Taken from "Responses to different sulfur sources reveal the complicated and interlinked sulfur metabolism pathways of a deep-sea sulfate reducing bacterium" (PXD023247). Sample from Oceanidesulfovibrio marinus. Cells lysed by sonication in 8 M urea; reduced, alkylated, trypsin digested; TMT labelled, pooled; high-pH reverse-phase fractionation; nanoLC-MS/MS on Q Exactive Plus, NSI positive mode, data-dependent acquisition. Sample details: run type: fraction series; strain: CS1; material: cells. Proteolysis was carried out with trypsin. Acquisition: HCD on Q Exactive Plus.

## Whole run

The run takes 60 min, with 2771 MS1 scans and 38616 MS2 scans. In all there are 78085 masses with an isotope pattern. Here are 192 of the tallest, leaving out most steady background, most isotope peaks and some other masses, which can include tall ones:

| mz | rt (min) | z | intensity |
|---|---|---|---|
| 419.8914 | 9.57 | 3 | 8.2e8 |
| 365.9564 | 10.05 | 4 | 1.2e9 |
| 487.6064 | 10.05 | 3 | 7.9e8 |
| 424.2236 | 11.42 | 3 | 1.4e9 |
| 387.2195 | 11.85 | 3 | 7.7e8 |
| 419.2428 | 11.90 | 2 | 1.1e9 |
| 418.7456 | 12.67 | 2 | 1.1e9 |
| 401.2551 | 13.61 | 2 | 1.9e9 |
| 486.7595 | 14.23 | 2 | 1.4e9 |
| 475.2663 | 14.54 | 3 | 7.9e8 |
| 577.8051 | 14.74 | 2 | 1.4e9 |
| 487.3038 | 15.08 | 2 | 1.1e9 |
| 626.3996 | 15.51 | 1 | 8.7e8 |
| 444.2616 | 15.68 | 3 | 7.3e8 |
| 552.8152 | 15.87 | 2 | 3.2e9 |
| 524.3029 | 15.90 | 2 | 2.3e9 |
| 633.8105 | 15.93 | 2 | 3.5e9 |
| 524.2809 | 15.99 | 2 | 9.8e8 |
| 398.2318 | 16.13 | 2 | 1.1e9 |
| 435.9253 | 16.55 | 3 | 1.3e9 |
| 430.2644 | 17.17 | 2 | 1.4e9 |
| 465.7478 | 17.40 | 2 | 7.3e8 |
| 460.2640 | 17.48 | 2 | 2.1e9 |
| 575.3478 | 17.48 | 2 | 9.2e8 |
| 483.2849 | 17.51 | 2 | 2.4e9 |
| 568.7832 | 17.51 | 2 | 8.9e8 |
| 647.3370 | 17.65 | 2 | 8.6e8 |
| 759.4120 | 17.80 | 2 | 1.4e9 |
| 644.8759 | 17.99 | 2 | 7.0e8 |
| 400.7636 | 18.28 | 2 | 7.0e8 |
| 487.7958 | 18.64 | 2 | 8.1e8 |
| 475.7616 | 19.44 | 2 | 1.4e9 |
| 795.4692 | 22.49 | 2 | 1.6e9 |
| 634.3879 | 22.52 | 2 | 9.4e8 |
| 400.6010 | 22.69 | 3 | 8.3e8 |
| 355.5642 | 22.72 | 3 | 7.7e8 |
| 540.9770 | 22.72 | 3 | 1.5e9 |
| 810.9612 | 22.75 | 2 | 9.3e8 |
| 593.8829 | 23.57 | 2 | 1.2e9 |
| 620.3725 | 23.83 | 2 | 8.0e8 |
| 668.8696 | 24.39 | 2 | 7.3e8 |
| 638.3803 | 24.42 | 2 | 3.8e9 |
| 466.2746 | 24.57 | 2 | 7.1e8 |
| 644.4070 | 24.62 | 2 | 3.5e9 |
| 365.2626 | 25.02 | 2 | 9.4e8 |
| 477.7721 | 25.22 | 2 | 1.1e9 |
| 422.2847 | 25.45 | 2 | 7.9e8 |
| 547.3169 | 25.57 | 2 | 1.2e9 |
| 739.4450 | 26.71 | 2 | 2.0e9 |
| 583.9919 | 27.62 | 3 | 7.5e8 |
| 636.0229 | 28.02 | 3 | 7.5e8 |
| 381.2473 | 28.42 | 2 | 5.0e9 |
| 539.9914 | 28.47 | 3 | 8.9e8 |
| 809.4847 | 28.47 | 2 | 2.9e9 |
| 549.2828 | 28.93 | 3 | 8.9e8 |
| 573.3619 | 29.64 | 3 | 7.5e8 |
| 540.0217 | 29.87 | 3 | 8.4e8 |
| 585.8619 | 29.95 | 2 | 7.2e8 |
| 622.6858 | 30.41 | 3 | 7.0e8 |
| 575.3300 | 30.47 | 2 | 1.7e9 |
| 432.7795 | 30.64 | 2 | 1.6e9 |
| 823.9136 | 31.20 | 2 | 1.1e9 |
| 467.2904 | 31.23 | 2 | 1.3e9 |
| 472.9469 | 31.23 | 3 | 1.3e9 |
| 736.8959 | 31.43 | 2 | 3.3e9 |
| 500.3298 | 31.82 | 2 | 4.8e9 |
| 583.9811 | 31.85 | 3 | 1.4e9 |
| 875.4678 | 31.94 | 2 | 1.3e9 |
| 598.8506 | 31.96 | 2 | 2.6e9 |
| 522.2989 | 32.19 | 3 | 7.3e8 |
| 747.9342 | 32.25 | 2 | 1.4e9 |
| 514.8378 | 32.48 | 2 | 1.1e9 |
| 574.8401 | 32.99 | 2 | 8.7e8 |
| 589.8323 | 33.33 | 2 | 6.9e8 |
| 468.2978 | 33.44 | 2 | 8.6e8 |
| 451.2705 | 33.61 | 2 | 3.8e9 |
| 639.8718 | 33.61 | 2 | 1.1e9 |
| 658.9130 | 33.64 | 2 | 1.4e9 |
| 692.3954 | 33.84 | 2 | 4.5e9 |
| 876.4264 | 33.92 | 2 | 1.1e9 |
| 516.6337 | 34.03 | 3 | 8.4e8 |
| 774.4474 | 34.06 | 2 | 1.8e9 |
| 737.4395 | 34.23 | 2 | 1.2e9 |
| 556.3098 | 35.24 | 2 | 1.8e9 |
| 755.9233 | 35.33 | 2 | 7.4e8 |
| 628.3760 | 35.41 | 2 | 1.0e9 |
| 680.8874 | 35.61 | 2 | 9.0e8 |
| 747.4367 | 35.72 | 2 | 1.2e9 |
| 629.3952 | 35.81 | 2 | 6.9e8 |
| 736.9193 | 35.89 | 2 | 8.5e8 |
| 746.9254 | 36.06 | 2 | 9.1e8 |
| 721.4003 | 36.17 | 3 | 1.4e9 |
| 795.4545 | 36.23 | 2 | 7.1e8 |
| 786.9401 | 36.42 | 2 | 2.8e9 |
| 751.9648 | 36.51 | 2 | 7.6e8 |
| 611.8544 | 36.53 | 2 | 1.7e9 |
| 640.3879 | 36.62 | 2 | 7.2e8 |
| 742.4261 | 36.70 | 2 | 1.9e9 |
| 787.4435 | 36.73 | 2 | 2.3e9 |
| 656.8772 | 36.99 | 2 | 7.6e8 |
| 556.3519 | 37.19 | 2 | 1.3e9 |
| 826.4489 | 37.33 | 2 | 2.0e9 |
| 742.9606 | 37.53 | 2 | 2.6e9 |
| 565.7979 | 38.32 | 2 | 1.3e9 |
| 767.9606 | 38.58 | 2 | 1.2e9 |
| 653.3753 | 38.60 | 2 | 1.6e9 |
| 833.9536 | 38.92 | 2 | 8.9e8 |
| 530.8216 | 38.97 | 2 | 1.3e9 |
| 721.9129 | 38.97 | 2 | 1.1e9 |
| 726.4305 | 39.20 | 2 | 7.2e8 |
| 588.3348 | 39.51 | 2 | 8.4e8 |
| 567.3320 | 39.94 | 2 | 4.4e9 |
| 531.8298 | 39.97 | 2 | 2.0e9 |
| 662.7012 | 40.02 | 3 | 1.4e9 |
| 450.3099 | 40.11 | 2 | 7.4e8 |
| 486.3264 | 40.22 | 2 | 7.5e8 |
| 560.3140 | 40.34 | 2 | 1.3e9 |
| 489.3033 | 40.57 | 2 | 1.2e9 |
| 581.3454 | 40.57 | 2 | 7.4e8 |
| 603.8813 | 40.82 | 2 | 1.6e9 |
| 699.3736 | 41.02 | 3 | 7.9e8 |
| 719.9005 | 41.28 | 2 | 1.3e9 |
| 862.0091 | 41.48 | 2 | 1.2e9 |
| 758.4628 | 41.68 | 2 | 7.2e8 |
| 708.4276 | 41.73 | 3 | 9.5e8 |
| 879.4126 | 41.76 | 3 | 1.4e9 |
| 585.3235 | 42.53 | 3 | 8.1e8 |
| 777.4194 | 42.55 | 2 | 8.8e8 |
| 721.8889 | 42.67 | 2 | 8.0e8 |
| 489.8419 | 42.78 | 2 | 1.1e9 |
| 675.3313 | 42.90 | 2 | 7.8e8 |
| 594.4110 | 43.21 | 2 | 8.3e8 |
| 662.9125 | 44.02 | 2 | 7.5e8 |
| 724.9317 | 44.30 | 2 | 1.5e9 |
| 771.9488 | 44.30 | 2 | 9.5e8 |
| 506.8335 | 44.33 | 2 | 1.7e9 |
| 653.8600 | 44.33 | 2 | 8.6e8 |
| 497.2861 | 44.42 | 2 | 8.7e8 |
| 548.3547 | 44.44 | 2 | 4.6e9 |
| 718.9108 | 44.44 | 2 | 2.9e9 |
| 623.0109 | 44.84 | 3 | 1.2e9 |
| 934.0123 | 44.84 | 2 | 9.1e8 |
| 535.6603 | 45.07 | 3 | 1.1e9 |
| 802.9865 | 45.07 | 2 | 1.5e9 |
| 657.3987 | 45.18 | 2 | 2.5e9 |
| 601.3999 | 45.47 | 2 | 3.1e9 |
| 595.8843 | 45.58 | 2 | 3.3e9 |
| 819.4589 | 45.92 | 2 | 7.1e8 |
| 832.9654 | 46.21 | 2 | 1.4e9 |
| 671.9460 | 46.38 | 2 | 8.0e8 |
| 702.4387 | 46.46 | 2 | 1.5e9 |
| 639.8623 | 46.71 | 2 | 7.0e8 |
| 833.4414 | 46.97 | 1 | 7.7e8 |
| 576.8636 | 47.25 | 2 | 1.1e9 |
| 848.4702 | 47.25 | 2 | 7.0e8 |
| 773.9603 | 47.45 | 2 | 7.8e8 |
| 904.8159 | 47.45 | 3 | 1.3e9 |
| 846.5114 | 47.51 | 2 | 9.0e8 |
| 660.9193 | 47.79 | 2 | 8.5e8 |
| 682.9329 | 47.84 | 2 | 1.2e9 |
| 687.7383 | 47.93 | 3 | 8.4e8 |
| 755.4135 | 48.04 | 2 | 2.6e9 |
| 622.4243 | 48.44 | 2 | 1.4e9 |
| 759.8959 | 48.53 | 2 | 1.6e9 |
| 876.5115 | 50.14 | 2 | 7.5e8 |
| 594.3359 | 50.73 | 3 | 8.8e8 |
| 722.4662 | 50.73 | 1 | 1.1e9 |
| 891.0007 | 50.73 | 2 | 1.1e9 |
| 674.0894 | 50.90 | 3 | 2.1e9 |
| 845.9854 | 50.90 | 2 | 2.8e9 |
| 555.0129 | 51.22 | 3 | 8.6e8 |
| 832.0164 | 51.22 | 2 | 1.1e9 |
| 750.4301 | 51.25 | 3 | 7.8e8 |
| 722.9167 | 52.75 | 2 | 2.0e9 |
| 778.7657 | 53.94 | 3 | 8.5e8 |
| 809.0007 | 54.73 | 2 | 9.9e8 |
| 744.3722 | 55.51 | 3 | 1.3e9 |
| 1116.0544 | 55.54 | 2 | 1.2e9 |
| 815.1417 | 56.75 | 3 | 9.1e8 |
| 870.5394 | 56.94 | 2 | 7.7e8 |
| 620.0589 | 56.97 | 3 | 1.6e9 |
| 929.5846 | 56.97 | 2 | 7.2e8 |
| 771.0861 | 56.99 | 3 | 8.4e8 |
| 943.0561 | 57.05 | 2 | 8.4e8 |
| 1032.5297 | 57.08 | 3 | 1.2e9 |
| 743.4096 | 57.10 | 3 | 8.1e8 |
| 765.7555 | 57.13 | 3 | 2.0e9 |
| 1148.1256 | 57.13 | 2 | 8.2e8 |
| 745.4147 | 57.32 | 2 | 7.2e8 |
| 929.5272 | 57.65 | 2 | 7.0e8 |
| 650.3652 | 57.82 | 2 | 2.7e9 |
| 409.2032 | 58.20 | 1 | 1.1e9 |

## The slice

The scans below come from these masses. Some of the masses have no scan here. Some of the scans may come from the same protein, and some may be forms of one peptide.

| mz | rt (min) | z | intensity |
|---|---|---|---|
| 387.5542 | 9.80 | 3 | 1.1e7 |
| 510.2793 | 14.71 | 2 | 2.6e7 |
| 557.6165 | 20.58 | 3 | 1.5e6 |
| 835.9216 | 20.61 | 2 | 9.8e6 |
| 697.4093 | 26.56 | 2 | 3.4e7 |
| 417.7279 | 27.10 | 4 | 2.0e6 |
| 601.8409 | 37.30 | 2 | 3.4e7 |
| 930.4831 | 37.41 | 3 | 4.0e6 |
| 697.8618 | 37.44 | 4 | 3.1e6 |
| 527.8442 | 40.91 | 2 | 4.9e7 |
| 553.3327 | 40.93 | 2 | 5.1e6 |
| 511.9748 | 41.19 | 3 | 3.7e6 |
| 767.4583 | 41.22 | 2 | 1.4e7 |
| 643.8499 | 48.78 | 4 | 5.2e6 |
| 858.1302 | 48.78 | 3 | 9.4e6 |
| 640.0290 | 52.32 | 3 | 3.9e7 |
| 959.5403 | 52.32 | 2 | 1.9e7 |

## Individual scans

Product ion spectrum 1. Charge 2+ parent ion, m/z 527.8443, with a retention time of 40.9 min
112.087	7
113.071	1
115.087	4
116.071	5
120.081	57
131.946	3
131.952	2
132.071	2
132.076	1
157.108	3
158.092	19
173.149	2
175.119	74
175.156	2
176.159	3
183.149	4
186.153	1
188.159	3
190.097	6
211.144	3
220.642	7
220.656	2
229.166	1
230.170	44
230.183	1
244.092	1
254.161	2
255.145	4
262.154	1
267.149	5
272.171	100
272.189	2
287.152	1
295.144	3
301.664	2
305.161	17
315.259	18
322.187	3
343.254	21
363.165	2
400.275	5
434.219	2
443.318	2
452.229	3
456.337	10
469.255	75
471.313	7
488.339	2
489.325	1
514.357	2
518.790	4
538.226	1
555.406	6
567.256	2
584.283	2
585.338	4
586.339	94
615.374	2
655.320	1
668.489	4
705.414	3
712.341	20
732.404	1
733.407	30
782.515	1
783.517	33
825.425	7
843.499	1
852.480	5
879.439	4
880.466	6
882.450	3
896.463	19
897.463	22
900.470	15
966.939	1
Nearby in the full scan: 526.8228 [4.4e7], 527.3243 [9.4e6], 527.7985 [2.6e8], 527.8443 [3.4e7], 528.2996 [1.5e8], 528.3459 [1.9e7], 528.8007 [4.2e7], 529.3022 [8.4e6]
Proposed sequence: [+229.1629]-LIVIDPR (98%)
From: Molybdopterin oxidoreductase (E8L03_03125, A0ABX6NBL4)
Annotated peaks: y1 (175.119), y2 (272.171), b1 (343.254), b2 (456.337), b3 (555.406), b4 (668.489), b5 (783.517), y1-H2O (157.108), y1-NH3 (158.092), y2-H2O (254.161), y2-NH3 (255.145), a1 (315.259), Imm-R-NH3 (112.087), intact tag (230.170)
Likely also present: [+229.1629]-IGADFFR, 2+, precursor 527.80. Ions: y2 (322.187), b2 (400.275), y3 (469.255), b3 (471.313), y4 (584.283), b4 (586.339), y5 (655.320), y6 (712.341), b5 (733.407)

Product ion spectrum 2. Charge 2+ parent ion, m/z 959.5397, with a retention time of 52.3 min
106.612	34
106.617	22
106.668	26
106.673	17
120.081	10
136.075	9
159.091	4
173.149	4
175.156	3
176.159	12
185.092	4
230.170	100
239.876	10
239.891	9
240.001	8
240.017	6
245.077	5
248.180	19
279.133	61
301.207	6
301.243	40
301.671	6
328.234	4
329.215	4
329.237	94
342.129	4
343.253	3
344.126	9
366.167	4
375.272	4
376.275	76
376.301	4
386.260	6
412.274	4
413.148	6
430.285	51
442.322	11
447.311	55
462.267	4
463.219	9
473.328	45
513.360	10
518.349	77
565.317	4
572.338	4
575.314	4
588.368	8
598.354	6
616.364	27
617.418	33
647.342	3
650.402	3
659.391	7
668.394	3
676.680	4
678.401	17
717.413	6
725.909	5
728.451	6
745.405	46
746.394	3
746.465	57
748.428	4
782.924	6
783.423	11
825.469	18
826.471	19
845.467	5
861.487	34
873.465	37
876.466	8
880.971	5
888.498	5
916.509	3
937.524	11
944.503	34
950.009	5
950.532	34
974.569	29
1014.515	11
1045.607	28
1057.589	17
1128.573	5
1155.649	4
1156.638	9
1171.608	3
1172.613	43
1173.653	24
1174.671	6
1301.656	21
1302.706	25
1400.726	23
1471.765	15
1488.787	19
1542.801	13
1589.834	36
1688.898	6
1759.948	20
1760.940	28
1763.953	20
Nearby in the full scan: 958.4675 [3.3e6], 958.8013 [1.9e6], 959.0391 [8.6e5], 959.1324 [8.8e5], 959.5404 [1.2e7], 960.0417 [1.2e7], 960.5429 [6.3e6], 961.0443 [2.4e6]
Proposed sequence: [+229.1629]-VTWEQALDEVAAK[+229.1629] (99%)
From: Molybdopterin oxidoreductase (E8L03_03125, A0ABX6NBL4)
Annotated peaks: y1 (376.275), y2 (447.311), y3 (518.349), y4 (617.418), y5 (746.465), y6 (861.487), y7 (974.569), y8 (1045.607), y10 (1302.706), y11 (1488.787), y12 (1589.834), b1 (329.237), b2 (430.285), b3 (616.364), b4 (745.405), b5 (873.465), b6 (944.503), b7 (1057.589), b8 (1172.613), b9 (1301.656), b10 (1400.726), b11 (1471.765), b12 (1542.801), y5-H2O (728.451), y9-H2O (1155.649), y9-NH3 (1156.638), b2-H2O (412.274), b3-H2O (598.354), a1 (301.243), a3 (588.368), a4 (717.413), a5 (845.467), a6 (916.509), parent-H2O 2+ (950.532), int DE (245.077), Imm-W (159.091), intact tag (230.170)

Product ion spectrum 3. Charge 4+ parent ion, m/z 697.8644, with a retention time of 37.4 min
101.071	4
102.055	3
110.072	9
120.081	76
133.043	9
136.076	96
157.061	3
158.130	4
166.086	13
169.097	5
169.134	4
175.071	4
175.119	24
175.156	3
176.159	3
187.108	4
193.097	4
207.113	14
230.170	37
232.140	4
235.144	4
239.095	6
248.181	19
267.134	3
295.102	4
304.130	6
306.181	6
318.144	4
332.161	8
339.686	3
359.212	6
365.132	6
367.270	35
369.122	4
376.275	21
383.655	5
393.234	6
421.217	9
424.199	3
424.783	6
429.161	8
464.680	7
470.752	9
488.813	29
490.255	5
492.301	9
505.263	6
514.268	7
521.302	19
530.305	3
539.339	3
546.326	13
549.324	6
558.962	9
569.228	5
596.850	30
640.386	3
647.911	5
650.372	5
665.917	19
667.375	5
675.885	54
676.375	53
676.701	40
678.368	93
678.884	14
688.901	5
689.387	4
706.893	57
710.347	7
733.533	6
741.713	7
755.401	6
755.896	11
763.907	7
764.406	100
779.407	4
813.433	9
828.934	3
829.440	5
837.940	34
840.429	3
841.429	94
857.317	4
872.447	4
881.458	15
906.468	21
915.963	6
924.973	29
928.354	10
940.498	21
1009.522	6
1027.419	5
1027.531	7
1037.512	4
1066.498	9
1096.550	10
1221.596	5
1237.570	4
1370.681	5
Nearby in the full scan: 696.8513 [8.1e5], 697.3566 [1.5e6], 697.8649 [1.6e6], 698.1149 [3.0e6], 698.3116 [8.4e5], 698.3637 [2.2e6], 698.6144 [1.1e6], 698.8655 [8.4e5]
Proposed sequence: [+229.1629]-YVGEYVSSFN[+0.9840]GYTDQDK[+229.1629]K[+229.1629] (98%)
From: HAMP domain-containing protein (E8L03_12590, A0ABX6NGG2)
Annotated peaks: y1 (376.275), y2 (733.533), y2 2+ (367.270), y3 2+ (424.783), y4 2+ (488.813), y5 2+ (546.326), y6 2+ (596.850), y8 2+ (706.893), y9 2+ (764.406), y10 2+ (837.940), y10 3+ (558.962), y11 2+ (881.458), y12 2+ (924.973), b1 (393.234), b2 (492.301), b3 (549.324), b4 (678.368), b5 (841.429), b6 (940.498), b7 (1027.531), y9-H2O 2+ (755.401), y9-NH3 2+ (755.896), y10-H2O 2+ (828.934), y11-H2O 2+ (872.447), y12-H2O 2+ (915.963), b7-H2O (1009.522), b8-H2O (1096.550), a4 (650.372), a5 (813.433), int SS-H2O (157.061), int VS-H2O (169.097), int SS (175.071), int VS (187.108), Imm-Q (101.071), Imm-E (102.055), Imm-F (120.081), Imm-Y (136.076), intact tag (230.170), y10-H2O 2+ isotope (829.440)

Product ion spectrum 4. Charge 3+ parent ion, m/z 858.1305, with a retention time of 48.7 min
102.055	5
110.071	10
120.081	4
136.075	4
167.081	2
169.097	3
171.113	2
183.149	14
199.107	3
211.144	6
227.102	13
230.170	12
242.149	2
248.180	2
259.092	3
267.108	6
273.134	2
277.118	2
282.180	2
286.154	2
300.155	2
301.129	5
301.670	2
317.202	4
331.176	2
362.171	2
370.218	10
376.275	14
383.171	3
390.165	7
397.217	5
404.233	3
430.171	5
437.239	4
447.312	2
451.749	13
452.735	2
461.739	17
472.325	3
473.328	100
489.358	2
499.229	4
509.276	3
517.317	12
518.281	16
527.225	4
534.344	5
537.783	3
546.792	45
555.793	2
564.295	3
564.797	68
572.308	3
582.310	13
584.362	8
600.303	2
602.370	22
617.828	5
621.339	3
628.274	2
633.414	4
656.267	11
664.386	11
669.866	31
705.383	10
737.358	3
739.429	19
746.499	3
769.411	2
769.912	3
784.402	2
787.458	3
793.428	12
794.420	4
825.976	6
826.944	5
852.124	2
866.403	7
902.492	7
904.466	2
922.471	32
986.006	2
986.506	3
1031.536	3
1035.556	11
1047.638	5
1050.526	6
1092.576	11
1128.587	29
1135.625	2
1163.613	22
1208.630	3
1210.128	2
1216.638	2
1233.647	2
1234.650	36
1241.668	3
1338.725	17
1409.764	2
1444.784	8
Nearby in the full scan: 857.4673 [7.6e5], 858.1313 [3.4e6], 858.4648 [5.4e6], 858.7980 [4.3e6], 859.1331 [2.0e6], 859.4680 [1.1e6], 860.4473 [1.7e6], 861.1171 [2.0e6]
Proposed sequence: [+229.1629]-SSIFEELGAAPLPEYHEPK[+229.1629] (99%)
From: Molybdopterin oxidoreductase (E8L03_03125, A0ABX6NBL4)
Annotated peaks: y1 (376.275), y2 (473.328), y3 (602.370), y4 (739.429), y4 2+ (370.218), y5 (902.492), y5 2+ (451.749), y6 (1031.536), y7 (1128.587), y7 2+ (564.797), y8 (1241.668), y8 2+ (621.339), y9 (1338.725), y9 2+ (669.866), y10 (1409.764), y10 2+ (705.383), y12 2+ (769.411), b1 (317.202), b2 (404.233), b3 (517.317), b4 (664.386), b5 (793.428), b6 (922.471), b7 (1035.556), b8 (1092.576), b9 (1163.613), b10 (1234.650), b12 (1444.784), b16 2+ (986.006), b17 2+ (1050.526), y3-H2O (584.362), y7-H2O 2+ (555.793), b6-H2O (904.466), b10-H2O (1216.638), a9 (1135.625), parent-H2O 3+ (852.124), int AP (169.097), int LG (171.113), int PL-CO (183.149), int PE-CO (199.107), int PL (211.144), int PE (227.102), int LGA (242.149), int EE (259.092), int HE (267.108), int YH-CO (273.134), int FE (277.118), int APL (282.180), int ELG (300.155), int YH (301.129), int PEY (390.165), int EYH (430.171), int PLPE (437.239), int PEYH (527.225), int PLPEY (600.303), int PEYHE (656.267), int PLPEYH (737.358), Imm-E (102.055), Imm-H (110.071), Imm-F (120.081), Imm-Y (136.075), intact tag (230.170), y12 2+ isotope (769.912), b16 2+ isotope (986.506)

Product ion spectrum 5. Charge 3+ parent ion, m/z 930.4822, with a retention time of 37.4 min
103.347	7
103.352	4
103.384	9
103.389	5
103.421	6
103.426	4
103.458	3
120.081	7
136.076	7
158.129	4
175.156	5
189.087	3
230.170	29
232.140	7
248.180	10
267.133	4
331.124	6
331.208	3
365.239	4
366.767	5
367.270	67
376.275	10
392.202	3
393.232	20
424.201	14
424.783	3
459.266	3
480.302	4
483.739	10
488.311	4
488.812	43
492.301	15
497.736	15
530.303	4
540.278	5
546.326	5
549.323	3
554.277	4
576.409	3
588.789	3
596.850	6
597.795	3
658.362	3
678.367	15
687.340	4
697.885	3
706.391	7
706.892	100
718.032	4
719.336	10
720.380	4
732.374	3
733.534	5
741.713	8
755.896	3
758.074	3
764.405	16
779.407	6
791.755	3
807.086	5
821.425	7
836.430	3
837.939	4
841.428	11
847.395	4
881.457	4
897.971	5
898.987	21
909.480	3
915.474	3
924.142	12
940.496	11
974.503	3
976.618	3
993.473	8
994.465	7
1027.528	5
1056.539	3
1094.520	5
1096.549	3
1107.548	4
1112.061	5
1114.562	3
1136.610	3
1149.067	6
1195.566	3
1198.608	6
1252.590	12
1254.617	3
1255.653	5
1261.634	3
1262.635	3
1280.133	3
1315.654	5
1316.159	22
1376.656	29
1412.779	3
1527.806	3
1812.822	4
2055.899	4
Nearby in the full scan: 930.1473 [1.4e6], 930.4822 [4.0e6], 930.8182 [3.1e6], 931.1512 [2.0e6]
Proposed sequence: [+229.1629]-YVGEYVSSFN[+0.9840]GYTDQDK[+229.1629]K[+229.1629] at M+1 (90%)
From: HAMP domain-containing protein (E8L03_12590, A0ABX6NGG2)
Annotated peaks: y1 (376.275), y2 (733.534), y2 2+ (367.270), y3 2+ (424.783), y4 (976.618), y4 2+ (488.812), y5 2+ (546.326), y6 2+ (596.850), y8 (1412.779), y8 2+ (706.892), y9 (1527.806), y9 2+ (764.405), y10 2+ (837.939), y11 2+ (881.457), y13 2+ (974.503), y16 2+ (1149.067), y17 2+ (1198.608), b1 (393.232), b2 (492.301), b3 (549.323), b4 (678.367), b5 (841.428), b6 (940.496), b7 (1027.528), b8 (1114.562), b9 (1261.634), b10 (1376.656), b14 (1812.822), b16 (2055.899), y4-NH3 2+ (480.302), y8-H2O 2+ (697.885), y9-NH3 2+ (755.896), b8-H2O (1096.549), a1 (365.239), parent-H2O 3+ (924.142), Imm-F (120.081), Imm-Y (136.076), intact tag (230.170), b9 isotope (1262.635)

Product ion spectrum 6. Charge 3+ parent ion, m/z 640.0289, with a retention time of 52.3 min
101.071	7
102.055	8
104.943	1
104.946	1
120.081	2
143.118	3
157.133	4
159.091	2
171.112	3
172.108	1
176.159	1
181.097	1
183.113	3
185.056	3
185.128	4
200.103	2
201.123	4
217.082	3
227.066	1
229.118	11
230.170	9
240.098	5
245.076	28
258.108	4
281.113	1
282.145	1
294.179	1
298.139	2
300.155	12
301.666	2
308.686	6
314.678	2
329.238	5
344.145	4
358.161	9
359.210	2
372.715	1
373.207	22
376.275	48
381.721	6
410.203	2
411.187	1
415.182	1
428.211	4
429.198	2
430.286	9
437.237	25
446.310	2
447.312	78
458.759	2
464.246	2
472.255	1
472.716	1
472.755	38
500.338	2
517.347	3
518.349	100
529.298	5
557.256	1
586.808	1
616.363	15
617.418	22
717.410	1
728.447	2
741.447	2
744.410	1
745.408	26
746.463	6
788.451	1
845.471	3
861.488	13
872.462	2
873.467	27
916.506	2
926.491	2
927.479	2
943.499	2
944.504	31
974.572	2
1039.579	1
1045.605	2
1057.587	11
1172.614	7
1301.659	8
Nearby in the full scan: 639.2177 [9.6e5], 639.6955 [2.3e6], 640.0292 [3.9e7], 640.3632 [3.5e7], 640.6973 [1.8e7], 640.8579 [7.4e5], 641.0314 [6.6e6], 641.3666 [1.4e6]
Same neutral mass as scan 2, at another charge and at about the same time. Shared peaks include that scan's y1, y2, y3, y4, y5, y6, y7 and y8.
Proposed sequence: [+229.1629]-VTWEQALDEVAAK[+229.1629] (99%)
From: Molybdopterin oxidoreductase (E8L03_03125, A0ABX6NBL4)
Annotated peaks: y1 (376.275), y2 (447.312), y3 (518.349), y4 (617.418), y5 (746.463), y6 (861.488), y7 (974.572), y8 (1045.605), b1 (329.238), b2 (430.286), b3 (616.363), b4 (745.408), b5 (873.467), b6 (944.504), b7 (1057.587), b8 (1172.614), b9 (1301.659), y3-H2O (500.338), y5-H2O (728.447), b6-H2O (926.491), b6-NH3 (927.479), b7-H2O (1039.579), a4 (717.410), a5 (845.471), a6 (916.506), int VA-CO (143.118), int AL-CO (157.133), int VA (171.112), int QA-CO (172.108), int AL (185.128), int QA (200.103), int LD-CO (201.123), int DE-CO (217.082), int DE-H2O (227.066), int LD (229.118), int EQ-H2O (240.098), int DE (245.076), int EQ (258.108), int ALD (300.155), int DEV (344.145), int LDE (358.161), int DEVA (415.182), int QALD (428.211), int ALDE (429.198), Imm-Q (101.071), Imm-E (102.055), Imm-W (159.091), intact tag (230.170)

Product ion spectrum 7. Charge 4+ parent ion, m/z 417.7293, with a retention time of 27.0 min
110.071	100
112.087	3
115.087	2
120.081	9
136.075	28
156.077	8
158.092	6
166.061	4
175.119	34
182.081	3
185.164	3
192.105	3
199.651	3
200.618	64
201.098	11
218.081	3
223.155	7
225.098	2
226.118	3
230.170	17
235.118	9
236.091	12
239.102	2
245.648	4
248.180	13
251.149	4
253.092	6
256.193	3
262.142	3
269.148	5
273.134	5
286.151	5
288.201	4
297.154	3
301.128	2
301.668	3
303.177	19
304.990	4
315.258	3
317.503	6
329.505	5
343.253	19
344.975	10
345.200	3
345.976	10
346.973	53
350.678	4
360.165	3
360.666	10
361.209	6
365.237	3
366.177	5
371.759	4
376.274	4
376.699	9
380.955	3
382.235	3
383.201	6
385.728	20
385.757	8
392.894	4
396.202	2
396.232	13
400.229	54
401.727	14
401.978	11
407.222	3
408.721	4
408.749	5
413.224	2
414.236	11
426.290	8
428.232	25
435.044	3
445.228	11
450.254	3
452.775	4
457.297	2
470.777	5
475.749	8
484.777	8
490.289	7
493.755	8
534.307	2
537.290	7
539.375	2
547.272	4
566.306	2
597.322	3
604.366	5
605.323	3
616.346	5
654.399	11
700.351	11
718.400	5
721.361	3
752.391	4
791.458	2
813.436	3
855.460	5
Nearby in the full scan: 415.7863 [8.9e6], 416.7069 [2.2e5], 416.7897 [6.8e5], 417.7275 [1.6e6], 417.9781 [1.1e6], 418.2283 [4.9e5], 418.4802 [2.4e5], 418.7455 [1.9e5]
Proposed sequence: [+229.1629]-LM[+15.9949]LDHIYHPQR (99%)
From: Molybdopterin oxidoreductase (E8L03_03125, A0ABX6NBL4)
Annotated peaks: y1 (175.119), y2 (303.177), y3 (400.229), y3 2+ (200.618), y4 (537.290), y4 2+ (269.148), y5 (700.351), y5 2+ (350.678), y6 (813.436), y6 2+ (407.222), y7 2+ (475.749), y7 3+ (317.503), b1 (343.253), b2 (490.289), b4 (718.400), b5 (855.460), b5 2+ (428.232), b6 2+ (484.777), b7 2+ (566.306), y1-NH3 (158.092), y2-NH3 (286.151), y3-NH3 (383.201), y3-NH3 2+ (192.105), b2-CH4SO (426.290), b3-CH4SO (539.375), b4-CH4SO (654.399), b5-CH4SO (791.458), a1 (315.258), parent-CH4SO 4+ (401.727), parent-H2O 4+ (413.224), int HI-CO (223.155), int DH-CO (225.098), int PQ (226.118), int HP (235.118), int HI (251.149), int DH (253.092), int YH-CO (273.134), int YH (301.128), int LDH (366.177), Imm-H (110.071), Imm-R-NH3 (112.087), Imm-Y (136.075), intact tag (230.170), parent-CH4SO 4+ isotope (401.978)

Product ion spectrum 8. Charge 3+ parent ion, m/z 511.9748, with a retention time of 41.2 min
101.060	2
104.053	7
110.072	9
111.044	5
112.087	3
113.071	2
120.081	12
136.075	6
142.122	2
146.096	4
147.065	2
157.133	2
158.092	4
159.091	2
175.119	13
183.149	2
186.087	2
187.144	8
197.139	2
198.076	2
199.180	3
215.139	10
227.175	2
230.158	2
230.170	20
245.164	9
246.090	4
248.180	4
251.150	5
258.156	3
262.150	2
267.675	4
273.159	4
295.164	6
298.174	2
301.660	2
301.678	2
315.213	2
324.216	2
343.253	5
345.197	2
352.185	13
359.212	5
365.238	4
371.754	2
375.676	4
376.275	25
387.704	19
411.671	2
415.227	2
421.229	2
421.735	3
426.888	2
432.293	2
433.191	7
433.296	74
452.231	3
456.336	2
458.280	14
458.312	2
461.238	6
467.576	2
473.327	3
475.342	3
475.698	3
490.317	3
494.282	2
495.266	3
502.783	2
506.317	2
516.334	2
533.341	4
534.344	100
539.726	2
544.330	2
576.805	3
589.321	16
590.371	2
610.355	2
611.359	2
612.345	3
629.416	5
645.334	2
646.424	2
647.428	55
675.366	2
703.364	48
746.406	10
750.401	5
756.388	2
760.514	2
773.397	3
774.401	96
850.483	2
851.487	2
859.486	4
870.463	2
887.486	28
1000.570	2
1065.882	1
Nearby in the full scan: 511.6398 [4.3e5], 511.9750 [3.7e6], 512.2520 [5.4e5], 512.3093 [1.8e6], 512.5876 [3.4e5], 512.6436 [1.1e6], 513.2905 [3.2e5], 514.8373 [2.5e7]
Proposed sequence: [+229.1629]-EVMNAIITGK[+229.1629] (99%)
From: Molybdopterin oxidoreductase (E8L03_03125, A0ABX6NBL4)
Annotated peaks: y1 (376.275), y2 (433.296), y3 (534.344), y3 2+ (267.675), y4 (647.428), y4 2+ (324.216), y5 (760.514), b1 (359.212), b2 (458.280), b3 (589.321), b4 (703.364), b5 (774.401), b6 (887.486), b7 (1000.570), y3-H2O (516.334), y4-H2O (629.416), y4-H2O 2+ (315.213), y5-H2O 2+ (371.754), b5-H2O (756.388), b6-NH3 (870.463), a4 (675.366), a5 (746.406), a6 (859.486), int NA-CO (158.092), int NA (186.087), int IT-CO (187.144), int II-CO (199.180), int IT (215.139), int II (227.175), int MN (246.090), Imm-M (104.053), intact tag (230.170)

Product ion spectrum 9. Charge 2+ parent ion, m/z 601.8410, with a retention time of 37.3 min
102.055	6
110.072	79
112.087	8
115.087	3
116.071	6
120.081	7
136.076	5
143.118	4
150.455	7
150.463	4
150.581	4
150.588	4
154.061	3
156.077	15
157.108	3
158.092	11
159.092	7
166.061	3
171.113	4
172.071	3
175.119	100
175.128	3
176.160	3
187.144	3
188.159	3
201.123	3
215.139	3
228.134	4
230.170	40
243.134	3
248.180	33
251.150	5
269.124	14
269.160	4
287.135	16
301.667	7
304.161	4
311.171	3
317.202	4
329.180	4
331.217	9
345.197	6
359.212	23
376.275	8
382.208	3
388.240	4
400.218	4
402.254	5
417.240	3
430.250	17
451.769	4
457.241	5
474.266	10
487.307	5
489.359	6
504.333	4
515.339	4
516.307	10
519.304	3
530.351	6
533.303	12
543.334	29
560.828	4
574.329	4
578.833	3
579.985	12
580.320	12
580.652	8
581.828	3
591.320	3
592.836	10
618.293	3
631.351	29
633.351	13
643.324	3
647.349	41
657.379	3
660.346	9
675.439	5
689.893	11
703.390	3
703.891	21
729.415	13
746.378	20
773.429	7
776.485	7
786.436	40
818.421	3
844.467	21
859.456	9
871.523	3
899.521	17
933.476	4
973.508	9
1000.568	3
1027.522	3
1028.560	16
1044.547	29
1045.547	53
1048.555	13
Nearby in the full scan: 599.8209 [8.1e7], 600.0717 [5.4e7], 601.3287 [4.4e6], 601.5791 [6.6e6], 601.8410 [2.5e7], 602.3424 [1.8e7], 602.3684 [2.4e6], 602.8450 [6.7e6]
Proposed sequence: [+229.1629]-EALWGLER (99%)
From: Glycoside hydrolase (E8L03_06920, A0ABX6NDJ2)
Annotated peaks: y1 (175.119), y2 (304.161), y4 (474.266), y5 (660.346), y6 (773.429), y7 (844.467), b1 (359.212), b2 (430.250), b3 (543.334), b4 (729.415), b5 (786.436), b6 (899.521), b7 (1028.560), y1-H2O (157.108), y1-NH3 (158.092), y2-NH3 (287.135), y3-NH3 (400.218), y4-NH3 (457.241), y5-NH3 (643.324), a1 (331.217), a2 (402.254), a3 (515.339), a6 (871.523), a7 (1000.568), parent-H2O 2+ (592.836), Imm-E (102.055), Imm-R-NH3 (112.087), Imm-W (159.092), intact tag (230.170)

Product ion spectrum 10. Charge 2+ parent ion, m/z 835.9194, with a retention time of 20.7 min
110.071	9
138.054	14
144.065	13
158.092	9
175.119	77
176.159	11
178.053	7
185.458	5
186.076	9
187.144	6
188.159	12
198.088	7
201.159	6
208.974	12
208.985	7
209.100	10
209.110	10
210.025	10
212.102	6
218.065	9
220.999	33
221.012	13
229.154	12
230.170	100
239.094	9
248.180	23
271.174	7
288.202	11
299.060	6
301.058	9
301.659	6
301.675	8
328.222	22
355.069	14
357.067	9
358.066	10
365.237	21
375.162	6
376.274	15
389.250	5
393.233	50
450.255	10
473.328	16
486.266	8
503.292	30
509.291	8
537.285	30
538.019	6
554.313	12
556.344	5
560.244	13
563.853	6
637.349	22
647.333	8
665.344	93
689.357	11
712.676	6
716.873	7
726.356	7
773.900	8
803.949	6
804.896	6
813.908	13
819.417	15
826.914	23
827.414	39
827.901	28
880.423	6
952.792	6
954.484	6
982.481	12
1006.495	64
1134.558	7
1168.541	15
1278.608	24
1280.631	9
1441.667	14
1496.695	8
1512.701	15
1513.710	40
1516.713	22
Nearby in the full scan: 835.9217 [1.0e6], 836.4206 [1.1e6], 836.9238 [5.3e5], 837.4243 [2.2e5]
Proposed sequence: [+229.1629]-YGSQPGYGENTLR (99%)
From: Glycoside hydrolase (E8L03_06920, A0ABX6NDJ2)
Annotated peaks: y1 (175.119), y2 (288.202), y3 (389.250), y4 (503.292), y6 (689.357), y9 (1006.495), y10 (1134.558), y12 (1278.608), b1 (393.233), b2 (450.255), b3 (537.285), b4 (665.344), b6 (819.417), b7 (982.481), b9 (1168.541), y1-NH3 (158.092), y2-NH3 (271.174), y4-NH3 (486.266), b4-H2O (647.333), a1 (365.237), a3 (509.291), a4 (637.349), a7 (954.484), parent-H2O 2+ (826.914), parent-NH3 2+ (827.414), intact tag (230.170)

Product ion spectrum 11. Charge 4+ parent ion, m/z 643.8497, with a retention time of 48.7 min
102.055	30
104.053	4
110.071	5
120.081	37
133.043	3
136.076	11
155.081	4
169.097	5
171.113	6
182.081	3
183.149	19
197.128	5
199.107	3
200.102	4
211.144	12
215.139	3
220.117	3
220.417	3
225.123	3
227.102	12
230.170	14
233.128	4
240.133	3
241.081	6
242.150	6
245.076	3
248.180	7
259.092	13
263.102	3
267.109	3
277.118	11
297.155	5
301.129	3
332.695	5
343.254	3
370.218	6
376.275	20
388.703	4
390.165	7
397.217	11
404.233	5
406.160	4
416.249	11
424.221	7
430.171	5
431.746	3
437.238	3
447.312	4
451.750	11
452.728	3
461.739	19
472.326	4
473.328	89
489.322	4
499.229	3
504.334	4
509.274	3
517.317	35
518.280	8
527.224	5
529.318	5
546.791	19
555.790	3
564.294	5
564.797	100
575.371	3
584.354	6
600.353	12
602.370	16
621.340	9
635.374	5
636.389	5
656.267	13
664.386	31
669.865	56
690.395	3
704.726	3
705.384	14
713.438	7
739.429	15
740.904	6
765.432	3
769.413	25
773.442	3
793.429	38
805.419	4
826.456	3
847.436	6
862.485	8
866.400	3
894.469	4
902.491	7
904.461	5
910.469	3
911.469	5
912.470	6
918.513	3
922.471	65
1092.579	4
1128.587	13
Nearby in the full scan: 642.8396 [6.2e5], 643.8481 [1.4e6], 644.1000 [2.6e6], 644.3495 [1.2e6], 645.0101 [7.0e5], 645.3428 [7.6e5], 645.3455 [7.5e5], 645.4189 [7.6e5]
Same neutral mass as scan 4, at another charge and at about the same time. The peaks in common include that scan's y5, y5 2+, y7, y7 2+, y8 2+, y9 2+, y10 2+ and y12 2+.
Proposed sequence: [+229.1629]-SSIFEELGAAPLPEYHEPK[+229.1629] (99%)
From: Molybdopterin oxidoreductase (E8L03_03125, A0ABX6NBL4)
Annotated peaks: y1 (376.275), y2 (473.328), y3 (602.370), y4 (739.429), y4 2+ (370.218), y5 (902.491), y5 2+ (451.750), y7 (1128.587), y7 2+ (564.797), y8 2+ (621.340), y9 2+ (669.865), y10 2+ (705.384), y11 2+ (740.904), y12 2+ (769.413), b2 (404.233), b3 (517.317), b4 (664.386), b5 (793.429), b6 (922.471), b8 (1092.579), y3-H2O (584.354), y7-H2O 2+ (555.790), b6-H2O (904.461), a3 (489.322), a4 (636.389), a5 (765.432), int AP (169.097), int LG (171.113), int PL-CO (183.149), int PE-CO (199.107), int GAA (200.102), int PL (211.144), int PE (227.102), int AAP (240.133), int EE-H2O (241.081), int LGA (242.150), int EE (259.092), int HE (267.109), int FE (277.118), int GAAP (297.155), int YH (301.129), int PEY (390.165), int FEE (406.160), int EYH (430.171), int PLPE (437.238), int PEYH (527.224), int PEYHE (656.267), Imm-E (102.055), Imm-H (110.071), Imm-F (120.081), Imm-Y (136.076), intact tag (230.170)

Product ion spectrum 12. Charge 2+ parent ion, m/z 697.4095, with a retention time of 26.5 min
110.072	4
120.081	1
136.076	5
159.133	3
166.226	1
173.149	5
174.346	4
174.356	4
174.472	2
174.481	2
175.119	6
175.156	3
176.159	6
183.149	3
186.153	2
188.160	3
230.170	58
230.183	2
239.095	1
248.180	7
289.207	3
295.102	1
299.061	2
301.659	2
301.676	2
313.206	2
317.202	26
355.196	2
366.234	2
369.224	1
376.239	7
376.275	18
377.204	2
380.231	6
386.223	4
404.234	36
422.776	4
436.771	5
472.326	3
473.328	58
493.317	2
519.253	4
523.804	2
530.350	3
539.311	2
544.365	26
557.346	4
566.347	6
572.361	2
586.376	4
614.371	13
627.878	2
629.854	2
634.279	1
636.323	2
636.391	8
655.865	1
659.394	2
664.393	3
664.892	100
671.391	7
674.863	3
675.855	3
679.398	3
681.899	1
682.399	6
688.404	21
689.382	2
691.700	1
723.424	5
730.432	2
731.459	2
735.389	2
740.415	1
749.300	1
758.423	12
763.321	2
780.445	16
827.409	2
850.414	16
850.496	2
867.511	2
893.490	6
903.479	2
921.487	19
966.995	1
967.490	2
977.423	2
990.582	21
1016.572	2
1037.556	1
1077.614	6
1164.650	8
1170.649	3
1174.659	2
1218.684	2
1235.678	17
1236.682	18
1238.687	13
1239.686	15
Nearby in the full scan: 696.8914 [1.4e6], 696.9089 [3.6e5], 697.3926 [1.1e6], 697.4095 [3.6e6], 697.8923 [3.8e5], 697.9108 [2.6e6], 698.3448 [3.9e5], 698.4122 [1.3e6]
Proposed sequence: [+229.1629]-SSPIGSYPK[+229.1629] (99%)
From: Molybdopterin oxidoreductase (E8L03_03125, A0ABX6NBL4)
Annotated peaks: y1 (376.275), y2 (473.328), y3 (636.391), y4 (723.424), y5 (780.445), y7 (990.582), y8 (1077.614), y8 2+ (539.311), b1 (317.202), b2 (404.234), b4 (614.371), b5 (671.391), b6 (758.423), b7 (921.487), b2-H2O (386.223), b6-H2O (740.415), b7-H2O (903.479), a1 (289.207), a2 (376.239), a4 (586.376), a6 (730.432), a7 (893.490), parent-H2O 2+ (688.404), int SPIG (355.196), Imm-Y (136.076), intact tag (230.170)

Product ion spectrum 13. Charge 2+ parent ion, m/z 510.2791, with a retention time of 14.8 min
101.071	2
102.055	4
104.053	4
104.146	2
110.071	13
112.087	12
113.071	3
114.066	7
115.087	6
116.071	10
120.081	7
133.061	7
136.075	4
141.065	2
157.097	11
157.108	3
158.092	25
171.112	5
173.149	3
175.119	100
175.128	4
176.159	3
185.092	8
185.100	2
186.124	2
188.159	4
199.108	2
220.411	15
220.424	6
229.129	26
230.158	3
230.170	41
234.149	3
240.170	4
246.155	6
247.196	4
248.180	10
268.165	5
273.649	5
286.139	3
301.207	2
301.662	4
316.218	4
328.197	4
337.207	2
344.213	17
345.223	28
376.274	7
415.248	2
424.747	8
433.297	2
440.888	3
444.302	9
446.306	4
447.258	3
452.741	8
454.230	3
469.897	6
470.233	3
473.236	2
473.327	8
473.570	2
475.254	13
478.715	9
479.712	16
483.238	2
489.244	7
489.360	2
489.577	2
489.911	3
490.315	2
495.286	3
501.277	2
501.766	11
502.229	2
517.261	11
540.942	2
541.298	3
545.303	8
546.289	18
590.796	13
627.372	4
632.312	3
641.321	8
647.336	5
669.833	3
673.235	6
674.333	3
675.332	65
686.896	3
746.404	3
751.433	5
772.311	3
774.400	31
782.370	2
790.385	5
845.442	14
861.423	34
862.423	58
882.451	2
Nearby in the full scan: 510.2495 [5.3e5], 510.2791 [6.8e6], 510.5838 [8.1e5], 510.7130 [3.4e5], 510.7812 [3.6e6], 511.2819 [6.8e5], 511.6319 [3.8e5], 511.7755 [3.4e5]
Proposed sequence: [+229.1629]-NMAEVAR (80%)
From: Glycoside hydrolase (E8L03_06920, A0ABX6NDJ2), if the peptide is right
Annotated peaks: y1 (175.119), y2 (246.155), y3 (345.223), y5 (545.303), b1 (344.213), b2 (475.254), b3 (546.289), b4 (675.332), b5 (774.400), b6 (845.442), y1-H2O (157.108), y1-NH3 (158.092), y2-NH3 (229.129), y3-NH3 (328.197), a1 (316.218), a2 (447.258), a4 (647.336), a5 (746.404), parent-H2O 2+ (501.277), parent-NH3 2+ (501.766), int VA (171.112), Imm-E (102.055), Imm-M (104.053), Imm-R-NH3 (112.087), intact tag (230.170)

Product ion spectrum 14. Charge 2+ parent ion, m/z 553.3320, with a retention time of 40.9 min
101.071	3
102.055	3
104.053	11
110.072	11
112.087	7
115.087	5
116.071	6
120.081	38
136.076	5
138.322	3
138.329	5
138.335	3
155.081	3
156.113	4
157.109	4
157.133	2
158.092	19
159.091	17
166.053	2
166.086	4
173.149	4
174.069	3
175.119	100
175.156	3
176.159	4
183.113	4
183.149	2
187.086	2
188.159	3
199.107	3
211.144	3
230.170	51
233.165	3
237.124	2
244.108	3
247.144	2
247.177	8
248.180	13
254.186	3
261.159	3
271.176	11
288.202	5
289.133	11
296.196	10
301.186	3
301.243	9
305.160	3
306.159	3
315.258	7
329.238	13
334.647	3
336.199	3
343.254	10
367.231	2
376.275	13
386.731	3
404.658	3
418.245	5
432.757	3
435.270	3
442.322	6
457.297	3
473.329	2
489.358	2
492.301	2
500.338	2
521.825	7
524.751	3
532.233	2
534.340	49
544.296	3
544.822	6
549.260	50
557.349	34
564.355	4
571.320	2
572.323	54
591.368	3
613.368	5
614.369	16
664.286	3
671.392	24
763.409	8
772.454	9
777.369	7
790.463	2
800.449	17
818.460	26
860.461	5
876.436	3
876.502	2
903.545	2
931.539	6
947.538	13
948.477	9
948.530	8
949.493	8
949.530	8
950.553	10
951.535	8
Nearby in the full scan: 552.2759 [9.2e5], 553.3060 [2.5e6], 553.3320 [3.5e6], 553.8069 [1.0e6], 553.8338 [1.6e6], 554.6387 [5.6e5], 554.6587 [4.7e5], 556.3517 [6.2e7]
Proposed sequence: [+229.1629]-LNDVFLR (99%)
From: TetR/AcrR family transcriptional regulator (E8L03_03130, A0ABX6NBL0)
Annotated peaks: y1 (175.119), y2 (288.202), y3 (435.270), y4 (534.340), y6 (763.409), b1 (343.254), b2 (457.297), b3 (572.323), b4 (671.392), b5 (818.460), b6 (931.539), y1-H2O (157.109), y1-NH3 (158.092), y2-NH3 (271.176), y3-NH3 (418.245), b5-H2O (800.449), a1 (315.258), a5 (790.463), a6 (903.545), parent-NH3 2+ (544.822), int FL-CO (233.165), int VF (247.144), int FL (261.159), Imm-R-NH3 (112.087), Imm-F (120.081), intact tag (230.170)
Likely also present: [+229.1629]-VLDGWMR, 2+, precursor 553.31. Ions: y2 (306.159), b2 (442.322), y4 (549.260), b3 (557.349), b4 (614.369), y5 (664.286), y6 (777.369)

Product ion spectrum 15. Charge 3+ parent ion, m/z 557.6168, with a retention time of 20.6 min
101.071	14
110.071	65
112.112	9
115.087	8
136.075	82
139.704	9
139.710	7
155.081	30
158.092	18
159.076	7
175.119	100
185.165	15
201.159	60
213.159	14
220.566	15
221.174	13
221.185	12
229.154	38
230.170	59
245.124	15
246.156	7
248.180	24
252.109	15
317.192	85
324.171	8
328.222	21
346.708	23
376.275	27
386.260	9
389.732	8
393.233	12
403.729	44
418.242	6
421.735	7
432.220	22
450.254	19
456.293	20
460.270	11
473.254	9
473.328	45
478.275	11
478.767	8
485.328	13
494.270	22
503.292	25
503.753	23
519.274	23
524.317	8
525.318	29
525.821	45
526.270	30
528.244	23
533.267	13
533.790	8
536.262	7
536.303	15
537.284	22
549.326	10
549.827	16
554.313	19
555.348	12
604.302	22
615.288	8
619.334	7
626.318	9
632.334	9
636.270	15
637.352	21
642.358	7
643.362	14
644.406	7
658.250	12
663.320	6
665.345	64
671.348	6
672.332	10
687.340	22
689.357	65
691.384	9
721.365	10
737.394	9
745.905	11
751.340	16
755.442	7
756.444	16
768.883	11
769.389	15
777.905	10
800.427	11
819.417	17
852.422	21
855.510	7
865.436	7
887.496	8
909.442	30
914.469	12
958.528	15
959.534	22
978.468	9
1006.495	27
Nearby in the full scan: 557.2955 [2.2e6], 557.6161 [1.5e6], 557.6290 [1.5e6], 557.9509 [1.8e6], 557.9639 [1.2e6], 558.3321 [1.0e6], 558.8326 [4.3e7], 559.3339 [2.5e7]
The same neutral mass as scan 10, in a different charge state and at about the same time. Recurring here: that scan's b2, b3, b4, b6, y1, y4, y6 and y9.
Proposed sequence: [+229.1629]-YGSQPGYGENTLR (99%)
From: Glycoside hydrolase (E8L03_06920, A0ABX6NDJ2)
Annotated peaks: y1 (175.119), y4 (503.292), y5 (632.334), y6 (689.357), y7 (852.422), y8 (909.442), y9 (1006.495), y9 2+ (503.753), b1 (393.233), b2 (450.254), b3 (537.284), b4 (665.345), b6 (819.417), y1-NH3 (158.092), y6-H2O (671.348), y6-NH3 (672.332), b3-H2O (519.274), a4 (637.352), Imm-Q (101.071), Imm-Y (136.075), intact tag (230.170)

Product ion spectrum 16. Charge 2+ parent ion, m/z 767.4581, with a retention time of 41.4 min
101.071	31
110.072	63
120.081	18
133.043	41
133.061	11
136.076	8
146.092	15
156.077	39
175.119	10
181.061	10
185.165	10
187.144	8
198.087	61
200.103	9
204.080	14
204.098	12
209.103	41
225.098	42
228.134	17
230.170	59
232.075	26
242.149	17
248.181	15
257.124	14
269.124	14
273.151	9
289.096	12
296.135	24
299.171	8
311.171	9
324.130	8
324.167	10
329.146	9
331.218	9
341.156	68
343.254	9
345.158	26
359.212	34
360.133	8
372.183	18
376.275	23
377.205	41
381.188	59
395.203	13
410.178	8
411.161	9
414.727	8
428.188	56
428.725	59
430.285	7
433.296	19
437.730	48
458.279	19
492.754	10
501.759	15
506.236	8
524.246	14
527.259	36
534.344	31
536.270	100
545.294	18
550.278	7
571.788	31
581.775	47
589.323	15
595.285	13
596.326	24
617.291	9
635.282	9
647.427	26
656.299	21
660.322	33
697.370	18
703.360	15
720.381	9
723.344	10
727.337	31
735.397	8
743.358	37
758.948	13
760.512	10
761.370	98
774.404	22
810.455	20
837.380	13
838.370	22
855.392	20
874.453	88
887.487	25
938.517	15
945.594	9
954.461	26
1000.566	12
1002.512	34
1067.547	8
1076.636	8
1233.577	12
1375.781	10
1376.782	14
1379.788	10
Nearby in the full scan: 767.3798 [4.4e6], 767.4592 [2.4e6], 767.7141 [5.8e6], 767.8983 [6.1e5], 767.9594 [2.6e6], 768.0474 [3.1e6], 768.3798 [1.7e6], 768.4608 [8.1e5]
The same neutral mass as scan 8, in a different charge state and at about the same time. Shared peaks include scan 8's b5, b6, b7, y1, y2, y3, y4 and y5.
Proposed sequence: [+229.1629]-EVMNAIITGK[+229.1629] (90%)
From: Molybdopterin oxidoreductase (E8L03_03125, A0ABX6NBL4)
Annotated peaks: y1 (376.275), y2 (433.296), y3 (534.344), y4 (647.427), y5 (760.512), y7 (945.594), y8 (1076.636), b1 (359.212), b2 (458.279), b3 (589.323), b4 (703.360), b5 (774.404), b6 (887.487), b7 (1000.566), a1 (331.218), a2 (430.285), parent-NH3 2+ (758.948), intact tag (230.170)

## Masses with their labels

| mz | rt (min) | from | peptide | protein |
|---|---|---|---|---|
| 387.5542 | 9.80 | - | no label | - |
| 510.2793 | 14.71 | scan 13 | [+229.1629]-NMAEVAR (uncertain) | Glycoside hydrolase (A0ABX6NDJ2), if the peptide is right |
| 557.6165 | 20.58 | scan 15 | [+229.1629]-YGSQPGYGENTLR | Glycoside hydrolase (A0ABX6NDJ2) |
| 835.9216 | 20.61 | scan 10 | [+229.1629]-YGSQPGYGENTLR | Glycoside hydrolase (A0ABX6NDJ2) |
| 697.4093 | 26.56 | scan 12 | [+229.1629]-SSPIGSYPK[+229.1629] | Molybdopterin oxidoreductase (A0ABX6NBL4) |
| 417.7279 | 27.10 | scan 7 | [+229.1629]-LM[+15.9949]LDHIYHPQR | Molybdopterin oxidoreductase (A0ABX6NBL4) |
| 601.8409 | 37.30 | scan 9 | [+229.1629]-EALWGLER | Glycoside hydrolase (A0ABX6NDJ2) |
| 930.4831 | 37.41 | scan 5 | [+229.1629]-YVGEYVSSFN[+0.9840]GYTDQDK[+229.1629]K[+229.1629] at M+1 | HAMP domain-containing protein (A0ABX6NGG2) |
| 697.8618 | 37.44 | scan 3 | [+229.1629]-YVGEYVSSFN[+0.9840]GYTDQDK[+229.1629]K[+229.1629] | HAMP domain-containing protein (A0ABX6NGG2) |
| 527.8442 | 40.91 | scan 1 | [+229.1629]-LIVIDPR | Molybdopterin oxidoreductase (A0ABX6NBL4) |
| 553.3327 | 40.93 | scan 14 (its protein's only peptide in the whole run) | [+229.1629]-LNDVFLR | TetR/AcrR family transcriptional regulator (A0ABX6NBL0) (rests on one peptide) |
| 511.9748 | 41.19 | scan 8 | [+229.1629]-EVMNAIITGK[+229.1629] | Molybdopterin oxidoreductase (A0ABX6NBL4) |
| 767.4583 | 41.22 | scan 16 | [+229.1629]-EVMNAIITGK[+229.1629] | Molybdopterin oxidoreductase (A0ABX6NBL4) |
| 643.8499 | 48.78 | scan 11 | [+229.1629]-SSIFEELGAAPLPEYHEPK[+229.1629] | Molybdopterin oxidoreductase (A0ABX6NBL4) |
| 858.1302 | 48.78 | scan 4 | [+229.1629]-SSIFEELGAAPLPEYHEPK[+229.1629] | Molybdopterin oxidoreductase (A0ABX6NBL4) |
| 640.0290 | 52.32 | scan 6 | [+229.1629]-VTWEQALDEVAAK[+229.1629] | Molybdopterin oxidoreductase (A0ABX6NBL4) |
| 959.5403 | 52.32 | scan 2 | [+229.1629]-VTWEQALDEVAAK[+229.1629] | Molybdopterin oxidoreductase (A0ABX6NBL4) |

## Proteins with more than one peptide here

- Scans 1, 2, 4, 6, 7, 8, 11, 12 and 16: 6 peptides of Molybdopterin oxidoreductase (E8L03_03125, A0ABX6NBL4). These scans cover residues 48-58, 77-89, 172-180, 191-197, 397-406 and 563-581 of its 732 residues.
- Scans 9, 10 and 15: 2 peptides of Glycoside hydrolase (E8L03_06920, A0ABX6NDJ2). These scans cover residues 99-119 of its 480 residues. Scan 13 may belong here too.